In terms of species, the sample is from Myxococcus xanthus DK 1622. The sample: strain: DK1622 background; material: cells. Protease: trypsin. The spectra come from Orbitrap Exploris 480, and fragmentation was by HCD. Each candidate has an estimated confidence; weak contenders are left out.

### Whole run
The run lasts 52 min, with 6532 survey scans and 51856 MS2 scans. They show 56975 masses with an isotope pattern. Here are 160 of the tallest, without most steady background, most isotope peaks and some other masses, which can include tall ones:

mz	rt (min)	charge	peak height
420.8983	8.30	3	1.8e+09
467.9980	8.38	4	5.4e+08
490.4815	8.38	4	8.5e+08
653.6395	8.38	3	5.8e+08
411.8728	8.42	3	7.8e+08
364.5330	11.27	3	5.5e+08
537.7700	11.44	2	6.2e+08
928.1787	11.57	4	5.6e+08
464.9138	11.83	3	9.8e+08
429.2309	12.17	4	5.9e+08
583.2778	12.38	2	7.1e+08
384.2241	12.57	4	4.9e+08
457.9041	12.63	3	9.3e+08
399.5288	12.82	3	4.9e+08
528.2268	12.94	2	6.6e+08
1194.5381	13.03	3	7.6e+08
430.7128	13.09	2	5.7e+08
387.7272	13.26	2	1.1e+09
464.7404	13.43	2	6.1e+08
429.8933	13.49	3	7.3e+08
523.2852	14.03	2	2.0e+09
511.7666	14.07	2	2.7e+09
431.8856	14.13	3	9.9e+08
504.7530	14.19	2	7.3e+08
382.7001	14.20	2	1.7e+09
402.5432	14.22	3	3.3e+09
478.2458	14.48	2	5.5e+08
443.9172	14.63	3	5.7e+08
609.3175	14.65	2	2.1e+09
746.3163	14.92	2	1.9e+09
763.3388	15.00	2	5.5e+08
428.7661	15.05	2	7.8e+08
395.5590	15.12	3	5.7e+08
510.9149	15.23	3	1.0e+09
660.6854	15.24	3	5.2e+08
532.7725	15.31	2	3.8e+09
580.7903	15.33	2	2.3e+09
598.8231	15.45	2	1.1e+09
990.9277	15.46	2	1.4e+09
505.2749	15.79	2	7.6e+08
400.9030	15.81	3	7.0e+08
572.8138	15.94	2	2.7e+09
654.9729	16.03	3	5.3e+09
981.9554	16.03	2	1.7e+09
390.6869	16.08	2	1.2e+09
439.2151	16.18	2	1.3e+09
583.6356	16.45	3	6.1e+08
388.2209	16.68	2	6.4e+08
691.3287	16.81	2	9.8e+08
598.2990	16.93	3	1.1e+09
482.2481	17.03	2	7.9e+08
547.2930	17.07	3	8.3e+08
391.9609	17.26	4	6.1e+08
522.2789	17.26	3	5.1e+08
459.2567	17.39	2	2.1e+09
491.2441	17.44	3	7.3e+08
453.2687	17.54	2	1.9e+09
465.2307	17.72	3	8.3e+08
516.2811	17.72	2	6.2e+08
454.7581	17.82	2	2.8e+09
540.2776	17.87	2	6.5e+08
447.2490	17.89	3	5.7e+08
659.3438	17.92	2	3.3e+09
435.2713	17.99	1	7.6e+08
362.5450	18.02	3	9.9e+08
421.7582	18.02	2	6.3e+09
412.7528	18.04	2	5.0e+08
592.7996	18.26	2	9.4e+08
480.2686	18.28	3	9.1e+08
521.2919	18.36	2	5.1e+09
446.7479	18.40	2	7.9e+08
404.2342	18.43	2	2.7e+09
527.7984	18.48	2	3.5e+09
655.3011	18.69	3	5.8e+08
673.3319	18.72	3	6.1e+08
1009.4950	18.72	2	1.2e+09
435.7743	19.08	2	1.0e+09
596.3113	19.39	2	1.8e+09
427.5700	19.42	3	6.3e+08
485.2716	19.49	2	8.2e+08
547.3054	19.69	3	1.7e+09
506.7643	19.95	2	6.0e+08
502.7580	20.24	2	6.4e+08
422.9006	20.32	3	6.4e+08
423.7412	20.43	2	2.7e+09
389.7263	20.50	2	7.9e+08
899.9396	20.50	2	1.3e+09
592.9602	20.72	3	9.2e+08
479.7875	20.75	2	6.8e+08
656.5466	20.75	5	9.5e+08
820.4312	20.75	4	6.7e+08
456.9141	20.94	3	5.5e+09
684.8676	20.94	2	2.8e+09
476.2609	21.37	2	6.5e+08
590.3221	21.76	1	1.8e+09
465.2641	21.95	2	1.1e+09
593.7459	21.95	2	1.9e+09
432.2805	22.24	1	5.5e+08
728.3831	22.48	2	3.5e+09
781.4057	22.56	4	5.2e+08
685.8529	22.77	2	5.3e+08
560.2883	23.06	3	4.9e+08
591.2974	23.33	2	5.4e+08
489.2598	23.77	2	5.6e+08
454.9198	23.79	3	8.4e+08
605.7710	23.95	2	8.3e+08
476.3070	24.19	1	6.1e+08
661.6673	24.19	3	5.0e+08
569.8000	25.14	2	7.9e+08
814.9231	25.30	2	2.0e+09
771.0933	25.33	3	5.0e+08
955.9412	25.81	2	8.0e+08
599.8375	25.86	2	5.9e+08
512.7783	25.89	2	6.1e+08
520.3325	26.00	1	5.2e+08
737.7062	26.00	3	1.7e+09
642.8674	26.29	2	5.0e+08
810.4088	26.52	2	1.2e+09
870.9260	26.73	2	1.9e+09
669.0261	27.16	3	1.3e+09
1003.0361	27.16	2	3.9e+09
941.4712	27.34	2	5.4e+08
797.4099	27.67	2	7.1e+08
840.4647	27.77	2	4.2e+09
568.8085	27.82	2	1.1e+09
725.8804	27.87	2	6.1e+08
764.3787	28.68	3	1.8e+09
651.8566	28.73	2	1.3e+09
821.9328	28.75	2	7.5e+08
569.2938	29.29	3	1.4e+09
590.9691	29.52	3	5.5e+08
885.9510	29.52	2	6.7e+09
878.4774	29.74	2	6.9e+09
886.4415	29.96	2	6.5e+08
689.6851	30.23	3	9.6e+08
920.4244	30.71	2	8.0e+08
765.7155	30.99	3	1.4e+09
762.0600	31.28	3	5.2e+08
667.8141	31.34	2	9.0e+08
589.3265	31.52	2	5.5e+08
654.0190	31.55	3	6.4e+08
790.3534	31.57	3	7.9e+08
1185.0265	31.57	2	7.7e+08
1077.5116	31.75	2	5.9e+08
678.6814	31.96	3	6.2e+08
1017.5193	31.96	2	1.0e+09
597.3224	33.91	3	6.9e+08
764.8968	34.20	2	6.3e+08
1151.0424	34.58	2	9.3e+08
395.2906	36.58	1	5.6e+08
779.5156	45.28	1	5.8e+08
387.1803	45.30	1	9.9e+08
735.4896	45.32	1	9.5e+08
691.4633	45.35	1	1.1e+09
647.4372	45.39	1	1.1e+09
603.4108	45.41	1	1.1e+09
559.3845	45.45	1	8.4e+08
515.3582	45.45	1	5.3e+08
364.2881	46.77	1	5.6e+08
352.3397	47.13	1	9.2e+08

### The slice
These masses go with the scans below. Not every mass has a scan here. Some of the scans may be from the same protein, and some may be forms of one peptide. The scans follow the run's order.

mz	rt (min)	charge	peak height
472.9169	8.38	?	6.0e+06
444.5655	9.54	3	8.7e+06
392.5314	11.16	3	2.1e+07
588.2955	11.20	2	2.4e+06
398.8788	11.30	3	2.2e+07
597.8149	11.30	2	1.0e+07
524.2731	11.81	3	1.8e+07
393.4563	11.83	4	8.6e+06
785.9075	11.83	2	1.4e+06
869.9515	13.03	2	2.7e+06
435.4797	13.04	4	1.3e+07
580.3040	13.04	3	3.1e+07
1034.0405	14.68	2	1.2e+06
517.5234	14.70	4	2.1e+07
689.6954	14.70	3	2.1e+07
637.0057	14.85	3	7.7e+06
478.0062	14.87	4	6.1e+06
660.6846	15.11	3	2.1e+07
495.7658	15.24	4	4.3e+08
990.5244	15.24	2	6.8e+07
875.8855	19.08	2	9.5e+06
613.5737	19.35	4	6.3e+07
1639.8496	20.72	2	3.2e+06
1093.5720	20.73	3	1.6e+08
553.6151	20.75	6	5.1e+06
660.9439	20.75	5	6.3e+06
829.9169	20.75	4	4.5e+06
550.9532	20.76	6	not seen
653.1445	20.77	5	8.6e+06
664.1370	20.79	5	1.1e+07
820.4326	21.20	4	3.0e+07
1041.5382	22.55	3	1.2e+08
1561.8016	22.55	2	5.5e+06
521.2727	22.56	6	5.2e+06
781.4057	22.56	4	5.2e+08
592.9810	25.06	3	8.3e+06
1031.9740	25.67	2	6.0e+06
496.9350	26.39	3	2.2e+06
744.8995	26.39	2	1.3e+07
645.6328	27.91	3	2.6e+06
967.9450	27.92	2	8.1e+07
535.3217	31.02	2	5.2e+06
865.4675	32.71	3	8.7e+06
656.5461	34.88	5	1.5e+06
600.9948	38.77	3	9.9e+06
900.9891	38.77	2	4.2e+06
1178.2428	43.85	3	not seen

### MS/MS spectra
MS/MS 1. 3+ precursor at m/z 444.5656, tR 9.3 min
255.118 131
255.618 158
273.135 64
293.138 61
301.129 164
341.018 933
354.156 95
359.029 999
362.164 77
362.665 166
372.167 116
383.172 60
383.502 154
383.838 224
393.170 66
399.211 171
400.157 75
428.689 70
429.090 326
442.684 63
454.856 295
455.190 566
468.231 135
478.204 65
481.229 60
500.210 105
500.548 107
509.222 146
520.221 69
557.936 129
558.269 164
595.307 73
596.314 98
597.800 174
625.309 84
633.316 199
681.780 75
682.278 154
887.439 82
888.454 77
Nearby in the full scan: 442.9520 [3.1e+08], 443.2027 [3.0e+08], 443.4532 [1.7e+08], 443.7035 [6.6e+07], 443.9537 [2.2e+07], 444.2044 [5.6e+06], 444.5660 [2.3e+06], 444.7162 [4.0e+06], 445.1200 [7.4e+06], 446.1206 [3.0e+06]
Sequence: RGQGPETTIVHH (55%)
From: Biotin carboxyl carrier protein of acetyl-CoA carboxylase (accB, Q1D0B8), if the peptide is right
Fragment ions:
293.138: y2
399.211: b4
625.309: b6

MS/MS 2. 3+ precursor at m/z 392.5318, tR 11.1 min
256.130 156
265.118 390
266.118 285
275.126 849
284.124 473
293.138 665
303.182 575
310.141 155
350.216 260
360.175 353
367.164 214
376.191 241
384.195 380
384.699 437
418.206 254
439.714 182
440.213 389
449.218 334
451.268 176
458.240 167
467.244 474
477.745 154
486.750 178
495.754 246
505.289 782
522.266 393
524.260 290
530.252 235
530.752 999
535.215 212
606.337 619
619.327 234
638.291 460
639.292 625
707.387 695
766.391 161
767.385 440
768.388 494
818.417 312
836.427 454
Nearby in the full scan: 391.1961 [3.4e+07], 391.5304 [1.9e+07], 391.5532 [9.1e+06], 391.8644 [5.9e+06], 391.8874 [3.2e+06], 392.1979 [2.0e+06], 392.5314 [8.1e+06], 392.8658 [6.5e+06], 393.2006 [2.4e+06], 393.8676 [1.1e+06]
Sequence: GQGPETTIVHH (99%)
From: Biotin carboxyl carrier protein of acetyl-CoA carboxylase (accB, Q1D0B8)
Fragment ions:
293.138: y2
505.289: y4
606.337: y5
707.387: y6
836.427: y7
467.244: y8++
495.754: y9++
275.126: y2-H2O
818.417: y7-H2O
458.240: y8-H2O++
486.750: y9-H2O++
284.124: internal-GPE
451.268: internal-TIVH

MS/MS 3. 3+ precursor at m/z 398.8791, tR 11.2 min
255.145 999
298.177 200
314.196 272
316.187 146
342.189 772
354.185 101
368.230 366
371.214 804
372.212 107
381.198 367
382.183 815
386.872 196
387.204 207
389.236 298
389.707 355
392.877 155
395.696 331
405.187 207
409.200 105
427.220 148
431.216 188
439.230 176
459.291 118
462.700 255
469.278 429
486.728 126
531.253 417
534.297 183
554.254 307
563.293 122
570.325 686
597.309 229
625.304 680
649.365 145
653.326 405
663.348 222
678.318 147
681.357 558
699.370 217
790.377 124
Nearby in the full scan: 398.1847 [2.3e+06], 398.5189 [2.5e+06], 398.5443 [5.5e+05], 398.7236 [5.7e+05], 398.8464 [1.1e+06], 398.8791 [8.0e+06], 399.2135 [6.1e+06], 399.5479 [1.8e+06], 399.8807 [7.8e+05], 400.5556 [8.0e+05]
Sequence: RGQGPETTIVH (99%)
From: Biotin carboxyl carrier protein of acetyl-CoA carboxylase (accB, Q1D0B8)
Fragment ions:
255.145: y2
368.230: y3
469.278: y4
570.325: y5
699.370: y6
427.220: y8++
342.189: b3
625.304: b6
681.357: y6-H2O
389.707: y7-H2O++
381.198: b4-H2O
382.183: b4-NH3
314.196: a3
597.309: a6
392.877: precursor-H2O+++
298.177: internal-TTI-H2O
316.187: internal-TTI

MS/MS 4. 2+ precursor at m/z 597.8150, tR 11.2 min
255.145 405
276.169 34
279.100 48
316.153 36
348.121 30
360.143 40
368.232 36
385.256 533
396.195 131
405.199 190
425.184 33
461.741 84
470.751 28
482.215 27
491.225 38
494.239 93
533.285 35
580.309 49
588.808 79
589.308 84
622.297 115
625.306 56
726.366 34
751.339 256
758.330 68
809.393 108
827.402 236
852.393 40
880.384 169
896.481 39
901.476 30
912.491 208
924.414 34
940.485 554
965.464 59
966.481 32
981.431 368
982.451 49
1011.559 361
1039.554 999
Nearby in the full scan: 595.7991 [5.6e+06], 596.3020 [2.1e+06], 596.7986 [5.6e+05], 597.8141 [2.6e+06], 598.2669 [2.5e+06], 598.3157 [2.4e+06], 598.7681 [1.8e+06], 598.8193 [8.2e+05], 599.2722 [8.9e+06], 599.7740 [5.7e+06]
Same neutral mass as scan 3, in a different charge state and at about the same time. The peaks in common include that scan's b6, y2 and y3.
Sequence: RGQGPETTIVH (99%)
From: Biotin carboxyl carrier protein of acetyl-CoA carboxylase (accB, Q1D0B8)
Fragment ions:
255.145: y2
368.232: y3
625.306: b6
827.402: b8
940.485: b9
470.751: b9++
1039.554: b10
809.393: b8-H2O
405.199: b8-H2O++
461.741: b9-H2O++
912.491: a9
1011.559: a10
588.808: precursor-H2O++
589.308: precursor-NH3++

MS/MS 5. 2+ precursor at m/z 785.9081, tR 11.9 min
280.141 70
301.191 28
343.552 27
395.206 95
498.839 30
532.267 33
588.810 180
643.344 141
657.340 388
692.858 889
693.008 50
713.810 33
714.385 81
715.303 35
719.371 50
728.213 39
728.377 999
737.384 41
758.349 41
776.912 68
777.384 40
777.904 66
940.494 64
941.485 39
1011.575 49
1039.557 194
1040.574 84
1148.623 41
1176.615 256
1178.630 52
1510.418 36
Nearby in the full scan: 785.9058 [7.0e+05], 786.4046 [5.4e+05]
Sequence: RGQGPETTIVHHAAP (90%)
From: Biotin carboxyl carrier protein of acetyl-CoA carboxylase (accB, Q1D0B8)
Fragment ions:
395.206: y4
532.267: y5
940.494: b9
1039.557: b10
1176.615: b11
588.810: b11++
657.340: b12++
692.858: b13++
728.377: b14++
719.371: b14-H2O++
1148.623: a11
776.912: precursor-H2O++
280.141: internal-HAA

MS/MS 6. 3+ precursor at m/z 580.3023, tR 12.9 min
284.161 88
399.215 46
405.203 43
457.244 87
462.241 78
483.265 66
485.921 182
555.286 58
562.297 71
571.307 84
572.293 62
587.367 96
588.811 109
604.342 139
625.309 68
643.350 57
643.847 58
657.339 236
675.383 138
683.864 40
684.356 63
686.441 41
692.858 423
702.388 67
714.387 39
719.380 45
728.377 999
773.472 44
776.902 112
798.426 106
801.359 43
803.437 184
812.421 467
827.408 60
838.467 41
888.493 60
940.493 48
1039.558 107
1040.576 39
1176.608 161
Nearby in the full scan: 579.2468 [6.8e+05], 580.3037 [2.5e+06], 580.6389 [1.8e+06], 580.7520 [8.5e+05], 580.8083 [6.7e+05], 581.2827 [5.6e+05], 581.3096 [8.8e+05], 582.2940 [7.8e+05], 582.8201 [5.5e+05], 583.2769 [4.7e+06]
Compared with scan 5, this peptide measures about 168.08 Da heavier. The peaks in common include scan 5's b9, b10, b11, b11++, b12++, b13++ and b14++.
Sequence: RGQGPETTIVHHAAPAP (99%)
From: Biotin carboxyl carrier protein of acetyl-CoA carboxylase (accB, Q1D0B8)
Fragment ions:
284.161: y3
399.215: b4
625.309: b6
827.408: b8
940.493: b9
1039.558: b10
1176.608: b11
588.811: b11++
657.339: b12++
692.858: b13++
728.377: b14++
776.902: b15++
812.421: b16++
405.203: b8-H2O++
462.241: b9-NH3++
683.864: b13-H2O++
684.356: b13-NH3++
719.380: b14-H2O++

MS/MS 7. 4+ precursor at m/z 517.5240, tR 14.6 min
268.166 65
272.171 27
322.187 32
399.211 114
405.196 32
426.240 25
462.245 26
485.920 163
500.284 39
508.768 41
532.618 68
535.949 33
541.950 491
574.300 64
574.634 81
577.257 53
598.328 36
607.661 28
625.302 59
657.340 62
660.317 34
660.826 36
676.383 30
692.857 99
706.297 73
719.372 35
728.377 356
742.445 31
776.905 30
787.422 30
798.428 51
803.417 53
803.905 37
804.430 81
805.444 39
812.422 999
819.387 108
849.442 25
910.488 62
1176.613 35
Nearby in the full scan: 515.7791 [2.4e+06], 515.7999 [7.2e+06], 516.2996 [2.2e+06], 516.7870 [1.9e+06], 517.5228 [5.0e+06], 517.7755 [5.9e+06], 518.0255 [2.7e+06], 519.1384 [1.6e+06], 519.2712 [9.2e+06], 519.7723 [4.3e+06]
Relative to scan 6, this peptide measures about 328.18 Da heavier. Shared peaks include scan 6's b4, b6, b11, b12++, b13++, b14++, b15++ and b16++.
Sequence: RGQGPETTIVHHAAPAPVAAS (99%)
From: Biotin carboxyl carrier protein of acetyl-CoA carboxylase (accB, Q1D0B8)
Fragment ions:
399.211: b4
625.302: b6
1176.613: b11
657.340: b12++
692.857: b13++
462.245: b13+++
728.377: b14++
485.920: b14+++
776.905: b15++
812.422: b16++
541.950: b16+++
574.300: b17+++
910.488: b18++
426.240: y5-H2O
405.196: b8-H2O++
719.372: b14-H2O++
803.417: b16-H2O++
803.905: b16-NH3++
268.166: internal-APV
574.634: b17+++ isotope

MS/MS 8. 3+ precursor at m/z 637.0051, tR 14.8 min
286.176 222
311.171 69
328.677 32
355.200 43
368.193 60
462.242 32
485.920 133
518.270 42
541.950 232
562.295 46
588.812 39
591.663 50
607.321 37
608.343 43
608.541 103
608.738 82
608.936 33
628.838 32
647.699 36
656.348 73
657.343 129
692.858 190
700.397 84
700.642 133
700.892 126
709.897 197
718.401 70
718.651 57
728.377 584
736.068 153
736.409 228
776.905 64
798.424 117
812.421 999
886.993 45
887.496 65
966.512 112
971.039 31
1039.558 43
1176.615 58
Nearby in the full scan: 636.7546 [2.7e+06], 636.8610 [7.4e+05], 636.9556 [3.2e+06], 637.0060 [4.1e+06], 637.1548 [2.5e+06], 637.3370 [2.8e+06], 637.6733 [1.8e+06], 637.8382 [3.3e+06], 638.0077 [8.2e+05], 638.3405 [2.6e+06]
Against scan 7, this peptide measures about 158.07 Da lighter. Recurring here: scan 7's b11, b12++, b13++, b14++, b15++ and b16++.
Sequence: RGQGPETTIVHHAAPAPVA (90%)
From: Biotin carboxyl carrier protein of acetyl-CoA carboxylase (accB, Q1D0B8)
Fragment ions:
286.176: y3
1039.558: b10
1176.615: b11
588.812: b11++
657.343: b12++
692.858: b13++
728.377: b14++
776.905: b15++
812.421: b16++
311.171: internal-AAPA

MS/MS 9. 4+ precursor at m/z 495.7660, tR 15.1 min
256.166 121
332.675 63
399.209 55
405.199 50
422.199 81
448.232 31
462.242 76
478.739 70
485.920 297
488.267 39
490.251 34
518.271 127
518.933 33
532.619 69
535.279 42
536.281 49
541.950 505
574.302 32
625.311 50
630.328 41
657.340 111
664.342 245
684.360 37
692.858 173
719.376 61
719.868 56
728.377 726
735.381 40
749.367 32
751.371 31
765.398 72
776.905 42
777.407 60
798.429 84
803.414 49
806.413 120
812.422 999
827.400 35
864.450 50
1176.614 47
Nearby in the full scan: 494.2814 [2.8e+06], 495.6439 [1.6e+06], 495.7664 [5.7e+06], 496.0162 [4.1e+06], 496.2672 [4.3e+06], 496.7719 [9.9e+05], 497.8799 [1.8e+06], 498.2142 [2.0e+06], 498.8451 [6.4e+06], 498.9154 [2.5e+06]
Against scan 8, the neutral mass is about 71.04 Da heavier. The peaks in common include scan 8's b11, b12++, b13++, b14++, b15++ and b16++.
Sequence: RGQGPETTIVHHAAPAPVAA (99%)
From: Biotin carboxyl carrier protein of acetyl-CoA carboxylase (accB, Q1D0B8)
Fragment ions:
399.209: b4
625.311: b6
827.400: b8
1176.614: b11
657.340: b12++
692.858: b13++
462.242: b13+++
728.377: b14++
485.920: b14+++
776.905: b15++
518.271: b15+++
812.422: b16++
541.950: b16+++
574.302: b17+++
405.199: b8-H2O++
719.376: b14-H2O++
719.868: b14-NH3++
803.414: b16-H2O++
777.407: b15++ isotope

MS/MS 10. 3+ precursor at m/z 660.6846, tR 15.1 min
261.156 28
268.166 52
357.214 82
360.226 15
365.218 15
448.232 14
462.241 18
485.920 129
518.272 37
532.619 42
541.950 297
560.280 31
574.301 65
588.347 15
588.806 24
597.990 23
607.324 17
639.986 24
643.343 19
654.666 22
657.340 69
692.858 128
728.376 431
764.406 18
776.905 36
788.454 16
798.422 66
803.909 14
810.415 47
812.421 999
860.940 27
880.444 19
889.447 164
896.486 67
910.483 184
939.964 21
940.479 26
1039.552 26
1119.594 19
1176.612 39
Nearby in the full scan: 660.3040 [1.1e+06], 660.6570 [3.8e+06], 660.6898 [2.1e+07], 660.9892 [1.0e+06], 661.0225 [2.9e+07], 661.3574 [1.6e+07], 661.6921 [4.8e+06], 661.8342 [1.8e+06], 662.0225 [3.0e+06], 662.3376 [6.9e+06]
Same neutral mass as scan 9, in a different charge state and at about the same time. Recurring here: scan 9's b11, b12++, b13++, b14++, b15++ and b16++.
Sequence: RGQGPETTIVHHAAPAPVAA (99%)
From: Biotin carboxyl carrier protein of acetyl-CoA carboxylase (accB, Q1D0B8)
Fragment ions:
357.214: y4
940.479: b9
1039.552: b10
1176.612: b11
588.806: b11++
657.340: b12++
692.858: b13++
728.376: b14++
776.905: b15++
812.421: b16++
860.940: b17++
910.483: b18++
803.909: b16-NH3++
268.166: internal-APV
365.218: internal-PAPV

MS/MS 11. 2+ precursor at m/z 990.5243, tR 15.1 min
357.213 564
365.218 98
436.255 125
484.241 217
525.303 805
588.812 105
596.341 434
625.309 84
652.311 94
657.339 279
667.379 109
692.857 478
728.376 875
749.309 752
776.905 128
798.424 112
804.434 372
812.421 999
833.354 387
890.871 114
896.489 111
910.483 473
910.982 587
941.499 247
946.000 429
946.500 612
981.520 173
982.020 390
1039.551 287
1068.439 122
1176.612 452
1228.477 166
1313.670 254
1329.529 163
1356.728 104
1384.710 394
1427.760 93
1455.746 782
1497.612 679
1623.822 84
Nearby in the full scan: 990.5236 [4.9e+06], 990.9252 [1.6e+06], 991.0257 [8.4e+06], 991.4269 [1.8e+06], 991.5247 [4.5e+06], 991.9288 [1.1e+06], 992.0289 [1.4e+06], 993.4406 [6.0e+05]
The same neutral mass as scan 9, in a different charge state and at about the same time. Recurring here: scan 9's b6, b11, b12++, b13++, b14++, b15++ and b16++.
Sequence: RGQGPETTIVHHAAPAPVAA (99%)
From: Biotin carboxyl carrier protein of acetyl-CoA carboxylase (accB, Q1D0B8)
Fragment ions:
357.213: y4
525.303: y6
596.341: y7
667.379: y8
804.434: y9
941.499: y10
625.309: b6
1039.551: b10
1176.612: b11
588.812: b11++
1313.670: b12
657.339: b12++
1384.710: b13
692.857: b13++
1455.746: b14
728.376: b14++
776.905: b15++
1623.822: b16
812.421: b16++
910.483: b18++
946.000: b19++
1427.760: a14
981.520: precursor-H2O++
982.020: precursor-NH3++
365.218: internal-PAPV
436.255: internal-PAPVA
910.982: b18++ isotope
946.500: b19++ isotope

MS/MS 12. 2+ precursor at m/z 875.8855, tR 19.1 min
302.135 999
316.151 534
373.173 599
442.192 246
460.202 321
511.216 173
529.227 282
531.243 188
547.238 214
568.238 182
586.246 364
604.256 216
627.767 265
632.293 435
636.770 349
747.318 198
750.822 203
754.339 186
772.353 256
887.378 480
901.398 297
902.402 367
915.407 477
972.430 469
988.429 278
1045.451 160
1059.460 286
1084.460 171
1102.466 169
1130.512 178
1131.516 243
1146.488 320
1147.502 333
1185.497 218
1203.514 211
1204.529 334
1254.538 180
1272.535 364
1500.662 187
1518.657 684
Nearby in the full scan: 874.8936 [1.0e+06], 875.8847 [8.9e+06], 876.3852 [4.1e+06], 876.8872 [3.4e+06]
Sequence: TEAASSGPADTGGTSLDVD (99%)
From: Biotin carboxyl carrier protein of acetyl-CoA carboxylase (accB, Q1D0B8)
Fragment ions:
1147.502: y12
1204.529: y13
302.135: b3
373.173: b4
460.202: b5
547.238: b6
604.256: b7
772.353: b9
887.378: b10
988.429: b11
1045.451: b12
1102.466: b13
1203.514: b14
1518.657: b17
442.192: b5-H2O
529.227: b6-H2O
586.246: b7-H2O
754.339: b9-H2O
1084.460: b13-H2O
1185.497: b14-H2O
1272.535: b15-H2O
1500.662: b17-H2O
316.151: internal-SLD

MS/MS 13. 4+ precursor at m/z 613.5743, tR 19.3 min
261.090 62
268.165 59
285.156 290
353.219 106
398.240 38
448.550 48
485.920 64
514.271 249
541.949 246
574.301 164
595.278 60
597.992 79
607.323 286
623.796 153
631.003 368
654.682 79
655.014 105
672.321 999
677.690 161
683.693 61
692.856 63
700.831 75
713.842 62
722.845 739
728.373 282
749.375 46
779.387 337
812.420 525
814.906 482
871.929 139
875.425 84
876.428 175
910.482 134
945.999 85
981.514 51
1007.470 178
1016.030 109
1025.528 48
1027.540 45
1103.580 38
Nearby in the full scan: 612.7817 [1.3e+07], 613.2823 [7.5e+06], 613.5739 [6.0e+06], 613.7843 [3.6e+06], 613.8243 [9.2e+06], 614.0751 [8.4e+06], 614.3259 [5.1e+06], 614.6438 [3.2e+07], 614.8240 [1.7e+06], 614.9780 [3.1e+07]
Sequence: RGQGPETTIVHHAAPAPVAASVGVE (35%)
From: Biotin carboxyl carrier protein of acetyl-CoA carboxylase (accB, Q1D0B8), if the peptide is right
Fragment ions:
692.856: b13++
728.373: b14++
485.920: b14+++
812.420: b16++
541.949: b16+++
574.301: b17+++
910.482: b18++
607.323: b18+++
945.999: b19++
631.003: b19+++
981.514: b20++
654.682: b20+++
683.693: b21+++
1016.030: b21-H2O++
268.165: internal-APV
655.014: b20+++ isotope

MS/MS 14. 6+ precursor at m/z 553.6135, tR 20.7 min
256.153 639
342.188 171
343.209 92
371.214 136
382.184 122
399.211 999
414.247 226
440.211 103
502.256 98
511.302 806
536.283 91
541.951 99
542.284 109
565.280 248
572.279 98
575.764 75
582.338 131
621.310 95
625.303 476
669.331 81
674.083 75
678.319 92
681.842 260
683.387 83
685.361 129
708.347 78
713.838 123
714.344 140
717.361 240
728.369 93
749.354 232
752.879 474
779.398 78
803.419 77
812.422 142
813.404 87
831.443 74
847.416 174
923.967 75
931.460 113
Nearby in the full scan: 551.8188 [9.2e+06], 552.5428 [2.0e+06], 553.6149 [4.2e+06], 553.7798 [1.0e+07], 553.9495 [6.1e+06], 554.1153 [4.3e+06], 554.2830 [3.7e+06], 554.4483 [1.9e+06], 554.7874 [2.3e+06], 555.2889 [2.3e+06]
Sequence: RGQGPETTIVHHAAPAPVAASVGVEYTAPAAPR and a calcium ion in place of two protons (+37.947 Da), position not fixed by the fragments (40%)
From: Biotin carboxyl carrier protein of acetyl-CoA carboxylase (accB, Q1D0B8), if the peptide is right
Fragment ions:
343.209: y3
414.247: y4
511.302: y5
256.153: y5++
582.338: y6
683.387: y7
678.319: y13++
713.838: y14++
749.354: y15++
847.416: y17++
931.460: y19++
714.344: y22+++
342.188: b3
399.211: b4
625.303: b6
728.369: b14++
812.422: b16++
541.951: b16+++
382.184: b4-NH3
708.347: b7-H2O
803.419: b16-H2O++
371.214: a4
542.284: internal-PETTI

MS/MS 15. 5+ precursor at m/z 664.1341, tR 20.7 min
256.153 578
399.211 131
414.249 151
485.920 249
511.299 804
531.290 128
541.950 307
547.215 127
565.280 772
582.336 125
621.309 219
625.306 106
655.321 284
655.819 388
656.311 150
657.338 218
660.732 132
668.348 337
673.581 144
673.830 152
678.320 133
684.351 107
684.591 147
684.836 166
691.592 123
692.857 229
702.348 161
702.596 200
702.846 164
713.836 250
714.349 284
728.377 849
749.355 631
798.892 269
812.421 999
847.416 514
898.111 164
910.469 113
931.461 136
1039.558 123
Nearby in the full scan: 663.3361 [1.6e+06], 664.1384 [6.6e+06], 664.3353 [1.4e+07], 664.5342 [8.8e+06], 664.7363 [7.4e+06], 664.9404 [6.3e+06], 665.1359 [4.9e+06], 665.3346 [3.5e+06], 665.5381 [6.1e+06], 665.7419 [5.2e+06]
Sequence: RGQGPETTIVHHAAPAPVAASVGVEYTAPAAPR plus a calcium ion in place of two protons (+37.947 Da), site not determined (40%)
From: Biotin carboxyl carrier protein of acetyl-CoA carboxylase (accB, Q1D0B8), if the peptide is right
Fragment ions:
414.249: y4
511.299: y5
256.153: y5++
582.336: y6
678.320: y13++
713.836: y14++
749.355: y15++
798.892: y16++
847.416: y17++
931.461: y19++
714.349: y22+++
399.211: b4
625.306: b6
1039.558: b10
657.338: b12++
692.857: b13++
728.377: b14++
485.920: b14+++
812.421: b16++
541.950: b16+++
684.351: b13-NH3++
660.732: precursor-NH3^5

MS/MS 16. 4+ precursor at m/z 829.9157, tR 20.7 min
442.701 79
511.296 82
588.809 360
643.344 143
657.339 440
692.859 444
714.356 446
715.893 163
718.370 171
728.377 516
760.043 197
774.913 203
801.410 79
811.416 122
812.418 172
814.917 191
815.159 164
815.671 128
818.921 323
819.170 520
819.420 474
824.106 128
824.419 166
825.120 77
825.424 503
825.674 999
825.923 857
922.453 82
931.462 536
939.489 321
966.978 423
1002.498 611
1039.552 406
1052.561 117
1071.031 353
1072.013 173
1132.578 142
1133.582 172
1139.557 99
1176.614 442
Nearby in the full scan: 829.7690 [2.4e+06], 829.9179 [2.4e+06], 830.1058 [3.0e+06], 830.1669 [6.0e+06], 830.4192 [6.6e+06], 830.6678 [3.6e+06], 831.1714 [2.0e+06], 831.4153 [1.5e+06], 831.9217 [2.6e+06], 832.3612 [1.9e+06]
Sequence: RGQGPETTIVHHAAPAPVAASVGVEYTAPAAPR, carrying a calcium ion in place of two protons (+37.947 Da) at an undetermined site (40%)
From: Biotin carboxyl carrier protein of acetyl-CoA carboxylase (accB, Q1D0B8), if the peptide is right
Fragment ions:
511.296: y5
931.462: y19++
966.978: y20++
1002.498: y21++
1071.031: y22++
714.356: y22+++
1139.557: y23++
760.043: y23+++
1039.552: b10
1176.614: b11
588.809: b11++
657.339: b12++
692.859: b13++
728.377: b14++
812.418: b16++
922.453: y19-H2O++
825.424: precursor-H2O++++
825.674: precursor-H2O++++ isotope
825.923: precursor-H2O++++ 2nd isotope

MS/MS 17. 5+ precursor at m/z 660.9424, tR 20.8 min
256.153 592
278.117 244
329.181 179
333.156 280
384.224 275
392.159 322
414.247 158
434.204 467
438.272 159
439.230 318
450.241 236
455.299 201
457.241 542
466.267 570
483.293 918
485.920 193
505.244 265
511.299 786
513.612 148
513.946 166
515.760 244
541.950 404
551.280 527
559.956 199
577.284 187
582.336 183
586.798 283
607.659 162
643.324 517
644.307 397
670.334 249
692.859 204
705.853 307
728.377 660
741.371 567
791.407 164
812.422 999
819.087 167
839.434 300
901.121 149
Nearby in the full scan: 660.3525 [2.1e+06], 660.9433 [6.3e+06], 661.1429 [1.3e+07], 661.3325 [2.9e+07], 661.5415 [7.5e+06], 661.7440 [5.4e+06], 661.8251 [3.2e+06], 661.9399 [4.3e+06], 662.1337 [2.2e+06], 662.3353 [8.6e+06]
Sequence: RGQGPETTIVHHAAPAPVAASVGVEYTAPAAPR and a sodium ion in place of a proton (+21.982 Da), position not fixed by the fragments (40%)
From: Biotin carboxyl carrier protein of acetyl-CoA carboxylase (accB, Q1D0B8), if the peptide is right
Fragment ions:
414.247: y4
511.299: y5
256.153: y5++
582.336: y6
577.284: y11++
670.334: y13++
705.853: y14++
741.371: y15++
839.434: y17++
692.859: b13++
728.377: b14++
485.920: b14+++
812.422: b16++
541.950: b16+++
819.087: b25+++
329.181: internal-VAAS

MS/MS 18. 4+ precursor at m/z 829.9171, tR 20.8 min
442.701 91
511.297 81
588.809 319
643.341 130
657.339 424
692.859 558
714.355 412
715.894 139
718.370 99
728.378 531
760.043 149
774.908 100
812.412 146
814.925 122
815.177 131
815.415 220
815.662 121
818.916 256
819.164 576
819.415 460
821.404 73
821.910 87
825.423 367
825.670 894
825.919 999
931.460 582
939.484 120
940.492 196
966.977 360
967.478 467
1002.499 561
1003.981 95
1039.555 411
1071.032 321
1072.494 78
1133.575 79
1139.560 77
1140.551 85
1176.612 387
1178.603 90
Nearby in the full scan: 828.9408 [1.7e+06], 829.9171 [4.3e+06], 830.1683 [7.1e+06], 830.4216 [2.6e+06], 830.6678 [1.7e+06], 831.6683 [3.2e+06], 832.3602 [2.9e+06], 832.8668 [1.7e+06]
Sequence: RGQGPETTIVHHAAPAPVAASVGVEYTAPAAPR, carrying a calcium ion in place of two protons (+37.947 Da) at an undetermined site (40%)
From: Biotin carboxyl carrier protein of acetyl-CoA carboxylase (accB, Q1D0B8), if the peptide is right
Fragment ions:
511.297: y5
931.460: y19++
966.977: y20++
1002.499: y21++
1071.032: y22++
714.355: y22+++
1139.560: y23++
760.043: y23+++
940.492: b9
1039.555: b10
1176.612: b11
588.809: b11++
657.339: b12++
692.859: b13++
728.378: b14++
812.412: b16++
825.423: precursor-H2O++++
825.670: precursor-NH3++++
825.919: precursor-NH3++++ isotope
967.478: y20++ isotope

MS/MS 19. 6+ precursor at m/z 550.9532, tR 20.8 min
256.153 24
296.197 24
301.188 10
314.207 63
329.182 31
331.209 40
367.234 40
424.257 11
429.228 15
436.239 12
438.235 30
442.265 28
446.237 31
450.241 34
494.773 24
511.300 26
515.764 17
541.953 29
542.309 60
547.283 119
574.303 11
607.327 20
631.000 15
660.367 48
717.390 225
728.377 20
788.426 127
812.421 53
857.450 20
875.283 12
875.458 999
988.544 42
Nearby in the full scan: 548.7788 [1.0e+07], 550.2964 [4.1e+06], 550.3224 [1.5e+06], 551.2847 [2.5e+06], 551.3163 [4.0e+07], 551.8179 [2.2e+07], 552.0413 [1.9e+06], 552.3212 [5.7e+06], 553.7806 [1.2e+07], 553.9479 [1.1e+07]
Sequence: not identified

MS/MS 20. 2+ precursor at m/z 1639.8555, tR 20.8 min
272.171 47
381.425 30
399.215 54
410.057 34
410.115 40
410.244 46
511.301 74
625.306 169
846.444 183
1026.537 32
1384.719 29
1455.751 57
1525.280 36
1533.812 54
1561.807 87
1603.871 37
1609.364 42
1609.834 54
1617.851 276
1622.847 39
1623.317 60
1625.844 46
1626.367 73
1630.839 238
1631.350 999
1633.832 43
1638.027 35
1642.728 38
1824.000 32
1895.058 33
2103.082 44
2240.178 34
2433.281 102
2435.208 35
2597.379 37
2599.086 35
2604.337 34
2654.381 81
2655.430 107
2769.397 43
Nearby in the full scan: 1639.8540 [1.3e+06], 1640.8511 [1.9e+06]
Against scan 11, this peptide measures about 1298.66 Da heavier. Recurring here: that scan's b6, b13 and b14. Moved by the same mass: that scan's y6 to 1824.000 (y19 here), y9 to 2103.082 (y22 here), y10 to 2240.178 (y23 here).
Sequence: RGQGPETTIVHHAAPAPVAASVGVEYTAPAAPR (90%)
From: Biotin carboxyl carrier protein of acetyl-CoA carboxylase (accB, Q1D0B8)
Fragment ions:
272.171: y2
511.301: y5
846.444: y8
1824.000: y19
2103.082: y22
2240.178: y23
2654.381: y27
1561.807: y32++
399.215: b4
625.306: b6
1384.719: b13
1455.751: b14
2433.281: b25
1630.839: precursor-H2O++
1631.350: precursor-NH3++

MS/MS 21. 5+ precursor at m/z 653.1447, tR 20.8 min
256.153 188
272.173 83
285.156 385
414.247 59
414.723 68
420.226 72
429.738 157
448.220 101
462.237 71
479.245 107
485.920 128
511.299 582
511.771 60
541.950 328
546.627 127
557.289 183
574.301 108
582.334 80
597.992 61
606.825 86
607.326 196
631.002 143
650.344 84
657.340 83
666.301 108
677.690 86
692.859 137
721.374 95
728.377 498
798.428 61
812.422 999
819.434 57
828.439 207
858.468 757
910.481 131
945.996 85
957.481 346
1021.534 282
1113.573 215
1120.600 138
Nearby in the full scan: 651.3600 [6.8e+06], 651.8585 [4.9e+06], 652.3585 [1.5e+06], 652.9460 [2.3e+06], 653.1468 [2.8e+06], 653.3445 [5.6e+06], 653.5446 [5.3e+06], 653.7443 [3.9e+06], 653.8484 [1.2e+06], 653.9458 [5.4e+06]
Sequence: unassigned

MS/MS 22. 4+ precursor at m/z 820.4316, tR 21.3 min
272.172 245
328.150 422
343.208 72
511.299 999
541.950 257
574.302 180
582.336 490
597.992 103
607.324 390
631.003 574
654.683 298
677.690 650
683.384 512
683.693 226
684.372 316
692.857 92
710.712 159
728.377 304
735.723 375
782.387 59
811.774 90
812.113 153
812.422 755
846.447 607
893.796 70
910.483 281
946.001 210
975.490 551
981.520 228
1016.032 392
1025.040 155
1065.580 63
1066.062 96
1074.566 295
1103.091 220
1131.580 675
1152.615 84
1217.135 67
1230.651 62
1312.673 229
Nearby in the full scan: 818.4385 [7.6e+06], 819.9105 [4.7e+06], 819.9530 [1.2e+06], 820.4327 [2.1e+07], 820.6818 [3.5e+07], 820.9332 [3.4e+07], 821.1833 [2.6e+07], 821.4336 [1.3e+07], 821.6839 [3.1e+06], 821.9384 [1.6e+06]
Same neutral mass as scan 20, in a different charge state. Recurring here: that scan's y2, y5 and y8.
Sequence: RGQGPETTIVHHAAPAPVAASVGVEYTAPAAPR (99%)
From: Biotin carboxyl carrier protein of acetyl-CoA carboxylase (accB, Q1D0B8)
Fragment ions:
272.172: y2
343.208: y3
511.299: y5
582.336: y6
683.384: y7
846.447: y8
975.490: y9
1074.566: y10
1131.580: y11
1230.651: y12
692.857: b13++
728.377: b14++
812.422: b16++
541.950: b16+++
574.302: b17+++
910.483: b18++
607.324: b18+++
946.001: b19++
631.003: b19+++
981.520: b20++
654.683: b20+++
1025.040: b21++
683.693: b21+++
1103.091: b23++
735.723: b23+++
1152.615: b24++
1217.135: b25++
1016.032: b21-H2O++
1066.062: b22-NH3++
328.150: internal-PET

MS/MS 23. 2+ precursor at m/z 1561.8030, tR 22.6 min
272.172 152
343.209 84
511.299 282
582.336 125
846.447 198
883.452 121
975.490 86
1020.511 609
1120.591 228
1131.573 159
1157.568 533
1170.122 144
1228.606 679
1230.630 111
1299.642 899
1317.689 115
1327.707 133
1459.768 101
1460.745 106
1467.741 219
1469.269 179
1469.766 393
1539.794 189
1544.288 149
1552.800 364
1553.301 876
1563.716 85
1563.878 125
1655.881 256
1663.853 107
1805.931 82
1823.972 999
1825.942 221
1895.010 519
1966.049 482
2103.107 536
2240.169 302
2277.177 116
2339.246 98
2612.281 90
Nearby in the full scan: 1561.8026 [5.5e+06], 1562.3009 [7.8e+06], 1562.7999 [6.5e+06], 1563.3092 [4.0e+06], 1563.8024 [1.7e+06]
Relative to scan 20, this peptide measures about 156.10 Da lighter. Shared peaks include scan 20's y2, y5, y8, y19, y22 and y23. Moved by the same mass: that scan's b13 to 1228.606 (b12 here), b14 to 1299.642 (b13 here), b25 to 2277.177 (b24 here).
Sequence: GQGPETTIVHHAAPAPVAASVGVEYTAPAAPR (99%)
From: Biotin carboxyl carrier protein of acetyl-CoA carboxylase (accB, Q1D0B8)
Fragment ions:
272.172: y2
343.209: y3
511.299: y5
582.336: y6
846.447: y8
975.490: y9
1131.573: y11
1230.630: y12
1317.689: y13
1459.768: y15
1655.881: y17
1823.972: y19
1895.010: y20
1966.049: y21
2103.107: y22
2240.169: y23
1120.591: y23++
2339.246: y24
1170.122: y24++
1327.707: y27++
1469.269: y30++
883.452: b9
1020.511: b10
1157.568: b11
1228.606: b12
1299.642: b13
1467.741: b15
1663.853: b17
1805.931: b19
2277.177: b24
2612.281: b27
1460.745: y30-NH3++
1552.800: precursor-H2O++
1553.301: precursor-NH3++
1469.766: y30++ isotope

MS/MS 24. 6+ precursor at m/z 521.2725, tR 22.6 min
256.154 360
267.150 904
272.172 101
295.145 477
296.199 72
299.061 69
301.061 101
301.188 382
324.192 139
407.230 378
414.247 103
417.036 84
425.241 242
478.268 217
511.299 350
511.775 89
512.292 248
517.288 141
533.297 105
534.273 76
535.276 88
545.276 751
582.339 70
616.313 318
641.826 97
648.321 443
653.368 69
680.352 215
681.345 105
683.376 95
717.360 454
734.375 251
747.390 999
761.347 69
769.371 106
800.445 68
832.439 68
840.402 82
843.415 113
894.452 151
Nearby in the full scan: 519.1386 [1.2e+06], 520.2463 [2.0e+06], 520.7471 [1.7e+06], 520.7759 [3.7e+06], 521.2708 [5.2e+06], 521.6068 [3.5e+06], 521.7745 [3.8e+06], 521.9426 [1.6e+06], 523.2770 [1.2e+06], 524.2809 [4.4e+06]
Same neutral mass as scan 23, in a different charge state and at about the same time. Recurring here: that scan's y2, y5 and y6.
Sequence: GQGPETTIVHHAAPAPVAASVGVEYTAPAAPR (90%)
From: Biotin carboxyl carrier protein of acetyl-CoA carboxylase (accB, Q1D0B8)
Fragment ions:
272.172: y2
414.247: y4
511.299: y5
256.154: y5++
582.339: y6
683.376: y7
747.390: y23+++
734.375: b15++
832.439: b17++
894.452: b19-H2O++

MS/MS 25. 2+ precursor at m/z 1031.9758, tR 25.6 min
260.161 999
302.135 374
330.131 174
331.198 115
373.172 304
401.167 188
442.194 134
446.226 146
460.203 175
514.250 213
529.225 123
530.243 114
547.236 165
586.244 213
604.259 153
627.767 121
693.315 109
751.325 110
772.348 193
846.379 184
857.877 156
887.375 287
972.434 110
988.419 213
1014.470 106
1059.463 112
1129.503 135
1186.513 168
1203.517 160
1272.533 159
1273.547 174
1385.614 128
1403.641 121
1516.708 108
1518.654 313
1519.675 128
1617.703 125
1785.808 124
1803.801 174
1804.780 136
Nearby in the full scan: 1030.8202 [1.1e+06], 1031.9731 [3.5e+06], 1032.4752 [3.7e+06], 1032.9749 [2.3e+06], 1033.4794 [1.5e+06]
Relative to scan 12, the neutral mass is about 312.18 Da heavier. Recurring here: that scan's b5, b6, b7, b9, b10, b11, b14 and b17. Shifted by that mass: scan 12's y13 to 1516.708 (y16 here).
Sequence: TEAASSGPADTGGTSLDVDALQ (99%)
From: Biotin carboxyl carrier protein of acetyl-CoA carboxylase (accB, Q1D0B8)
Fragment ions:
260.161: y2
331.198: y3
446.226: y4
1516.708: y16
302.135: b3
373.172: b4
460.203: b5
547.236: b6
604.259: b7
772.348: b9
887.375: b10
988.419: b11
1203.517: b14
1403.641: b16
1518.654: b17
1803.801: b20
442.194: b5-H2O
529.225: b6-H2O
586.244: b7-H2O
1272.533: b15-H2O
1385.614: b16-H2O
330.131: internal-DVD
401.167: internal-DVDA
1273.547: b15-H2O isotope

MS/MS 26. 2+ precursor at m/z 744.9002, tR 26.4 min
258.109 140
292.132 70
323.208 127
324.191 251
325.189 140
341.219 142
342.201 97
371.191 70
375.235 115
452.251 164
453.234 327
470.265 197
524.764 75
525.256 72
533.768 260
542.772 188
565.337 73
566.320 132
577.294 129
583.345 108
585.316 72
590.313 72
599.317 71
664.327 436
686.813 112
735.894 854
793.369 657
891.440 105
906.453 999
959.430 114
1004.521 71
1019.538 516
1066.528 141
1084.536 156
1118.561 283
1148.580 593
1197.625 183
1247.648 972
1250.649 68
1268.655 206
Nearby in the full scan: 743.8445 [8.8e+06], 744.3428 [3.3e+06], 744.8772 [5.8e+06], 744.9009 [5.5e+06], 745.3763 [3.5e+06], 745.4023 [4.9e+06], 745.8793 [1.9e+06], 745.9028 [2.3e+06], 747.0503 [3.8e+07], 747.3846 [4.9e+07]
Sequence: QIVEILESSDVTR (99%)
From: Biotin carboxyl carrier protein of acetyl-CoA carboxylase (accB, Q1D0B8)
Fragment ions:
375.235: y3
577.294: y5
664.327: y6
793.369: y7
906.453: y8
1019.538: y9
1148.580: y10
1247.648: y11
341.219: b3
470.265: b4
583.345: b5
323.208: b3-H2O
324.191: b3-NH3
452.251: b4-H2O
453.234: b4-NH3
565.337: b5-H2O
566.320: b5-NH3
735.894: precursor-H2O++
342.201: internal-IVE

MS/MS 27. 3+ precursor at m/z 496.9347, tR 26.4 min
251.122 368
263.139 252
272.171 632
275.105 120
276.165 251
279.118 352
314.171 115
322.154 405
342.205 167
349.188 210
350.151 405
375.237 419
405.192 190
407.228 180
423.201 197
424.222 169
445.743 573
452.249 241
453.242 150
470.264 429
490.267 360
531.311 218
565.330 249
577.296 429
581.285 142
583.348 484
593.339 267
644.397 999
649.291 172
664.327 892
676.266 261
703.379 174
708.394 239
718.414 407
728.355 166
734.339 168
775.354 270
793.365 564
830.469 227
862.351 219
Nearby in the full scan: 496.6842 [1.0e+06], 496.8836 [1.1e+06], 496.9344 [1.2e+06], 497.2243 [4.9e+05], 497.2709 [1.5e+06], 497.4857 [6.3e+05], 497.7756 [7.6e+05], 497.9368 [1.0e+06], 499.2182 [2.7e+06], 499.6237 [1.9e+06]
Same neutral mass as scan 26, in a different charge state and at about the same time. The peaks in common include scan 26's b4, b5, y3, y5, y6 and y7.
Sequence: QIVEILESSDVTR (99%)
From: Biotin carboxyl carrier protein of acetyl-CoA carboxylase (accB, Q1D0B8)
Fragment ions:
276.165: y2
375.237: y3
490.267: y4
577.296: y5
664.327: y6
793.365: y7
470.264: b4
583.348: b5
775.354: y7-H2O
452.249: b4-H2O
453.242: b4-NH3
565.330: b5-H2O
342.205: internal-IVE

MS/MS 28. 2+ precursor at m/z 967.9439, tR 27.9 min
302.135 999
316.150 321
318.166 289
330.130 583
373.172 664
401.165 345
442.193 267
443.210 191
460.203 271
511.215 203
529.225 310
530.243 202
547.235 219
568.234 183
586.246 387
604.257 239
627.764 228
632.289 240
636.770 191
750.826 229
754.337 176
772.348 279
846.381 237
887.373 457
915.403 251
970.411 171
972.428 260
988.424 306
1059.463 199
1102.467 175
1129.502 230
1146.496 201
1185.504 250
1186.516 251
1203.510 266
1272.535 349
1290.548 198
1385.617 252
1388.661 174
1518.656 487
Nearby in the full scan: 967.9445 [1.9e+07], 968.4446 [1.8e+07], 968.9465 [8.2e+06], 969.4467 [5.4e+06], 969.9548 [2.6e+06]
Relative to scan 25, this peptide measures about 128.06 Da lighter. Recurring here: that scan's b5, b6, b7, b9, b10, b11, b14 and b17. Moved by the same mass: scan 25's y4 to 318.166 (y3 here), y16 to 1388.661 (y15 here).
Sequence: TEAASSGPADTGGTSLDVDAL (99%)
From: Biotin carboxyl carrier protein of acetyl-CoA carboxylase (accB, Q1D0B8)
Fragment ions:
318.166: y3
1388.661: y15
302.135: b3
373.172: b4
460.203: b5
547.235: b6
604.257: b7
772.348: b9
887.373: b10
988.424: b11
1102.467: b13
1203.510: b14
1290.548: b15
1518.656: b17
442.193: b5-H2O
529.225: b6-H2O
586.246: b7-H2O
754.337: b9-H2O
970.411: b11-H2O
1185.504: b14-H2O
1272.535: b15-H2O
1385.617: b16-H2O
316.150: internal-SLD
330.130: internal-DVD
401.165: internal-DVDA
1186.516: b14-H2O isotope

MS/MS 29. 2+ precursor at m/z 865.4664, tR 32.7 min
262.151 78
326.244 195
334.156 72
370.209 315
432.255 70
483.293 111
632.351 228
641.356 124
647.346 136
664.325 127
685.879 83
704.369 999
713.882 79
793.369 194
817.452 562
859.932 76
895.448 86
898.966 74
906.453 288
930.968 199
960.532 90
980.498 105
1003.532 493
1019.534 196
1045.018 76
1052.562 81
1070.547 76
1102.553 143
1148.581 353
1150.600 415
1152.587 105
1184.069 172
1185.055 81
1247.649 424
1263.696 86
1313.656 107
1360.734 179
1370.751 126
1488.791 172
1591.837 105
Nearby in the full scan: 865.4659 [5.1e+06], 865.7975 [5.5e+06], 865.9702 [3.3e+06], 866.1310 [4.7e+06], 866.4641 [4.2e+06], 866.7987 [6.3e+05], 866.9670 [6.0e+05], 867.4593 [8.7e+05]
Against scan 26, the neutral mass is about 241.13 Da heavier. Recurring here: that scan's y6, y7, y8, y9, y10 and y11.
Sequence: LQQIVEILESSDVTR (99%)
From: Biotin carboxyl carrier protein of acetyl-CoA carboxylase (accB, Q1D0B8)
Fragment ions:
664.325: y6
793.369: y7
906.453: y8
1019.534: y9
1148.581: y10
1247.649: y11
1360.734: y12
1488.791: y13
370.209: b3
483.293: b4

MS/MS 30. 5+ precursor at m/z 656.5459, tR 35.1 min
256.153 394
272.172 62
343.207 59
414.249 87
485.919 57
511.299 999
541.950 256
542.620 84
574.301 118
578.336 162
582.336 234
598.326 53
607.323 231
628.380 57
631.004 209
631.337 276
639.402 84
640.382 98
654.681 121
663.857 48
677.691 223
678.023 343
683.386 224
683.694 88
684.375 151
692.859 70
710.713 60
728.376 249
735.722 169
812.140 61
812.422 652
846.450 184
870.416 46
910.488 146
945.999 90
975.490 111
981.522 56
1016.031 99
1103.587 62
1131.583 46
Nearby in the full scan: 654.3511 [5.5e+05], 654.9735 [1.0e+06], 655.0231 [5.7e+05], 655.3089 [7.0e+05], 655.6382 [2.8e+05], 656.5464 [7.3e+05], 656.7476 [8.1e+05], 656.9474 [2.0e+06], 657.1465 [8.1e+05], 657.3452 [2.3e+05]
The same neutral mass as scan 20, at another charge, but 14 min later. The peaks in common include that scan's y2, y5 and y8.
Sequence: RGQGPETTIVHHAAPAPVAASVGVEYTAPAAPR (99%)
From: Biotin carboxyl carrier protein of acetyl-CoA carboxylase (accB, Q1D0B8)
Fragment ions:
272.172: y2
343.207: y3
414.249: y4
511.299: y5
256.153: y5++
582.336: y6
683.386: y7
846.450: y8
975.490: y9
1131.583: y11
692.859: b13++
728.376: b14++
485.919: b14+++
812.422: b16++
541.950: b16+++
574.301: b17+++
910.488: b18++
607.323: b18+++
945.999: b19++
631.004: b19+++
981.522: b20++
654.681: b20+++
683.694: b21+++
735.722: b23+++
1016.031: b21-H2O++
631.337: b19+++ isotope

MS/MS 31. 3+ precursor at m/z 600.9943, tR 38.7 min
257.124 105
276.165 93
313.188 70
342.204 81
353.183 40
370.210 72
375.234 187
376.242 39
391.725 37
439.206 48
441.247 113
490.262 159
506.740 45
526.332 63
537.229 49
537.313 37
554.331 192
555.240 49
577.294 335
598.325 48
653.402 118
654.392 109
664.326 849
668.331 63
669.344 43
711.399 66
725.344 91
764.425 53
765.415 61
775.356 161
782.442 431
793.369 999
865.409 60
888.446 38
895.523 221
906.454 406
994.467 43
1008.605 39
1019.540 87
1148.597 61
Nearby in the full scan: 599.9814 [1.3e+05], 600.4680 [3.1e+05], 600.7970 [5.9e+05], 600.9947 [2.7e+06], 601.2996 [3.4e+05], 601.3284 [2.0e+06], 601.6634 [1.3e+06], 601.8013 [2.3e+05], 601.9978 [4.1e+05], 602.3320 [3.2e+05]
Against scan 29, this peptide measures about 71.04 Da heavier. Shared peaks include that scan's y6, y7, y8 and y9. Moved by the same mass: scan 29's b3 to 441.247 (b4 here), b4 to 554.331 (b5 here).
Sequence: ALQQIVEILESSDVTR (99%)
From: Biotin carboxyl carrier protein of acetyl-CoA carboxylase (accB, Q1D0B8)
Fragment ions:
276.165: y2
375.234: y3
490.262: y4
577.294: y5
664.326: y6
793.369: y7
906.454: y8
1019.540: y9
313.188: b3
441.247: b4
554.331: b5
653.402: b6
782.442: b7
895.523: b8
1008.605: b9
775.356: y7-H2O
888.446: y8-H2O
764.425: b7-H2O
765.415: b7-NH3
526.332: a5
257.124: internal-QQ
342.204: internal-IVE
370.210: internal-LQQ

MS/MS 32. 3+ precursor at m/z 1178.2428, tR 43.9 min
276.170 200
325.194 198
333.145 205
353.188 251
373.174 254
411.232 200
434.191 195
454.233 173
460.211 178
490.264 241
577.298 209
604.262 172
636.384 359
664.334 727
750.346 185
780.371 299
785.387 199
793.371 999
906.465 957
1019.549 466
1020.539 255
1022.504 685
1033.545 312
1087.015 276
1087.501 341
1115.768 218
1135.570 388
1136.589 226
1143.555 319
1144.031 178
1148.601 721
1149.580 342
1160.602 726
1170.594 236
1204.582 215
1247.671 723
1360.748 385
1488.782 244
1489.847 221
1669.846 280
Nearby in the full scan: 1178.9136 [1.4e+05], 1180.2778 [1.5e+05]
Compared with scan 25, this peptide measures about 1469.77 Da heavier. Recurring here: that scan's b4, b5 and b7.
Sequence: TEAASSGPADTGGTSLDVDALQQIVEILESSDVTR (90%)
From: Biotin carboxyl carrier protein of acetyl-CoA carboxylase (accB, Q1D0B8)
Fragment ions:
276.170: y2
490.264: y4
577.298: y5
664.334: y6
793.371: y7
906.465: y8
1019.549: y9
1148.601: y10
1247.671: y11
1360.748: y12
1488.782: y13
373.174: b4
460.211: b5
604.262: b7

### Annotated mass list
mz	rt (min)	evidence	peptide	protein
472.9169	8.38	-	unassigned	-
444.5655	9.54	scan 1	RGQGPETTIVHH (uncertain)	accB, if the peptide is right
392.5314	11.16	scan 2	GQGPETTIVHH	accB
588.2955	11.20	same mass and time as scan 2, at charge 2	GQGPETTIVHH	accB
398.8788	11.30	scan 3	RGQGPETTIVH	accB
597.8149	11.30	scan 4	RGQGPETTIVH	accB
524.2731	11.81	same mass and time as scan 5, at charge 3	RGQGPETTIVHHAAP	accB
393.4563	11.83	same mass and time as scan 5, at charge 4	RGQGPETTIVHHAAP	accB
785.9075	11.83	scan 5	RGQGPETTIVHHAAP	accB
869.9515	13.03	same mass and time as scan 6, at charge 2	RGQGPETTIVHHAAPAP	accB
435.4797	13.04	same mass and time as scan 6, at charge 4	RGQGPETTIVHHAAPAP	accB
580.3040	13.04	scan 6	RGQGPETTIVHHAAPAP	accB
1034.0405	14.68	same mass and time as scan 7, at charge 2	RGQGPETTIVHHAAPAPVAAS	accB
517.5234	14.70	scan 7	RGQGPETTIVHHAAPAPVAAS	accB
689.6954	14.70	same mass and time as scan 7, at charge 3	RGQGPETTIVHHAAPAPVAAS	accB
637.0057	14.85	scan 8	RGQGPETTIVHHAAPAPVA	accB
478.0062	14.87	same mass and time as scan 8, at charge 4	RGQGPETTIVHHAAPAPVA	accB
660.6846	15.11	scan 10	RGQGPETTIVHHAAPAPVAA	accB
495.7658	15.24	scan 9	RGQGPETTIVHHAAPAPVAA	accB
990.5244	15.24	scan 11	RGQGPETTIVHHAAPAPVAA	accB
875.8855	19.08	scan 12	TEAASSGPADTGGTSLDVD	accB
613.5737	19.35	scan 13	RGQGPETTIVHHAAPAPVAASVGVE (only a guess)	accB, if the peptide is right
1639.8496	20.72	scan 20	RGQGPETTIVHHAAPAPVAASVGVEYTAPAAPR	accB
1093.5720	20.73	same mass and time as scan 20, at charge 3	RGQGPETTIVHHAAPAPVAASVGVEYTAPAAPR	accB
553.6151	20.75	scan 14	RGQGPETTIVHHAAPAPVAASVGVEYTAPAAPR, carrying a calcium ion in place of two protons (+37.947 Da) at an undetermined site (only a guess)	accB, if the peptide is right
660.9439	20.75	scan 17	RGQGPETTIVHHAAPAPVAASVGVEYTAPAAPR plus a sodium ion in place of a proton (+21.982 Da), site not determined (only a guess)	accB, if the peptide is right
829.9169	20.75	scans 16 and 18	RGQGPETTIVHHAAPAPVAASVGVEYTAPAAPR with a calcium ion in place of two protons (+37.947 Da) (unlocalised) (only a guess)	accB, if the peptide is right
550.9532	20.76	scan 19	unassigned	-
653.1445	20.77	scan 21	unassigned	-
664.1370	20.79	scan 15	RGQGPETTIVHHAAPAPVAASVGVEYTAPAAPR and a calcium ion in place of two protons (+37.947 Da), position not fixed by the fragments (only a guess)	accB, if the peptide is right
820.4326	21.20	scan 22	RGQGPETTIVHHAAPAPVAASVGVEYTAPAAPR	accB
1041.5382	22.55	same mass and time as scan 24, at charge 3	GQGPETTIVHHAAPAPVAASVGVEYTAPAAPR	accB
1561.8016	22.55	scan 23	GQGPETTIVHHAAPAPVAASVGVEYTAPAAPR	accB
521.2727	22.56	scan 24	GQGPETTIVHHAAPAPVAASVGVEYTAPAAPR	accB
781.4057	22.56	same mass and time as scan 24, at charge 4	GQGPETTIVHHAAPAPVAASVGVEYTAPAAPR	accB
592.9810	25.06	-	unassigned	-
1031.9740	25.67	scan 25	TEAASSGPADTGGTSLDVDALQ	accB
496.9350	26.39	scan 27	QIVEILESSDVTR	accB
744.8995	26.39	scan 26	QIVEILESSDVTR	accB
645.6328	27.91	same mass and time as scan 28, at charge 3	TEAASSGPADTGGTSLDVDAL	accB
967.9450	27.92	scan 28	TEAASSGPADTGGTSLDVDAL	accB
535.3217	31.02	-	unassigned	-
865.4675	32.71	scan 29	LQQIVEILESSDVTR	accB
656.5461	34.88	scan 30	RGQGPETTIVHHAAPAPVAASVGVEYTAPAAPR	accB
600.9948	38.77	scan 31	ALQQIVEILESSDVTR	accB
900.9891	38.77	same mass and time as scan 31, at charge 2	ALQQIVEILESSDVTR	accB
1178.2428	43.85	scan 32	TEAASSGPADTGGTSLDVDALQQIVEILESSDVTR	accB

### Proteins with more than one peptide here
- Scans 2, 3, 4, 5, 6, 7, 8, 9, 10, 11, 12, 20, 22, 23, 24, 25, 26, 27, 28, 29, 30, 31 and 32: 16 peptides of Biotin carboxyl carrier protein of acetyl-CoA carboxylase (accB, Q1D0B8). These scans cover residues 16-50 and 64-96 of its 199 residues. Scans 1, 13, 14, 15, 16, 17 and 18 may belong here too.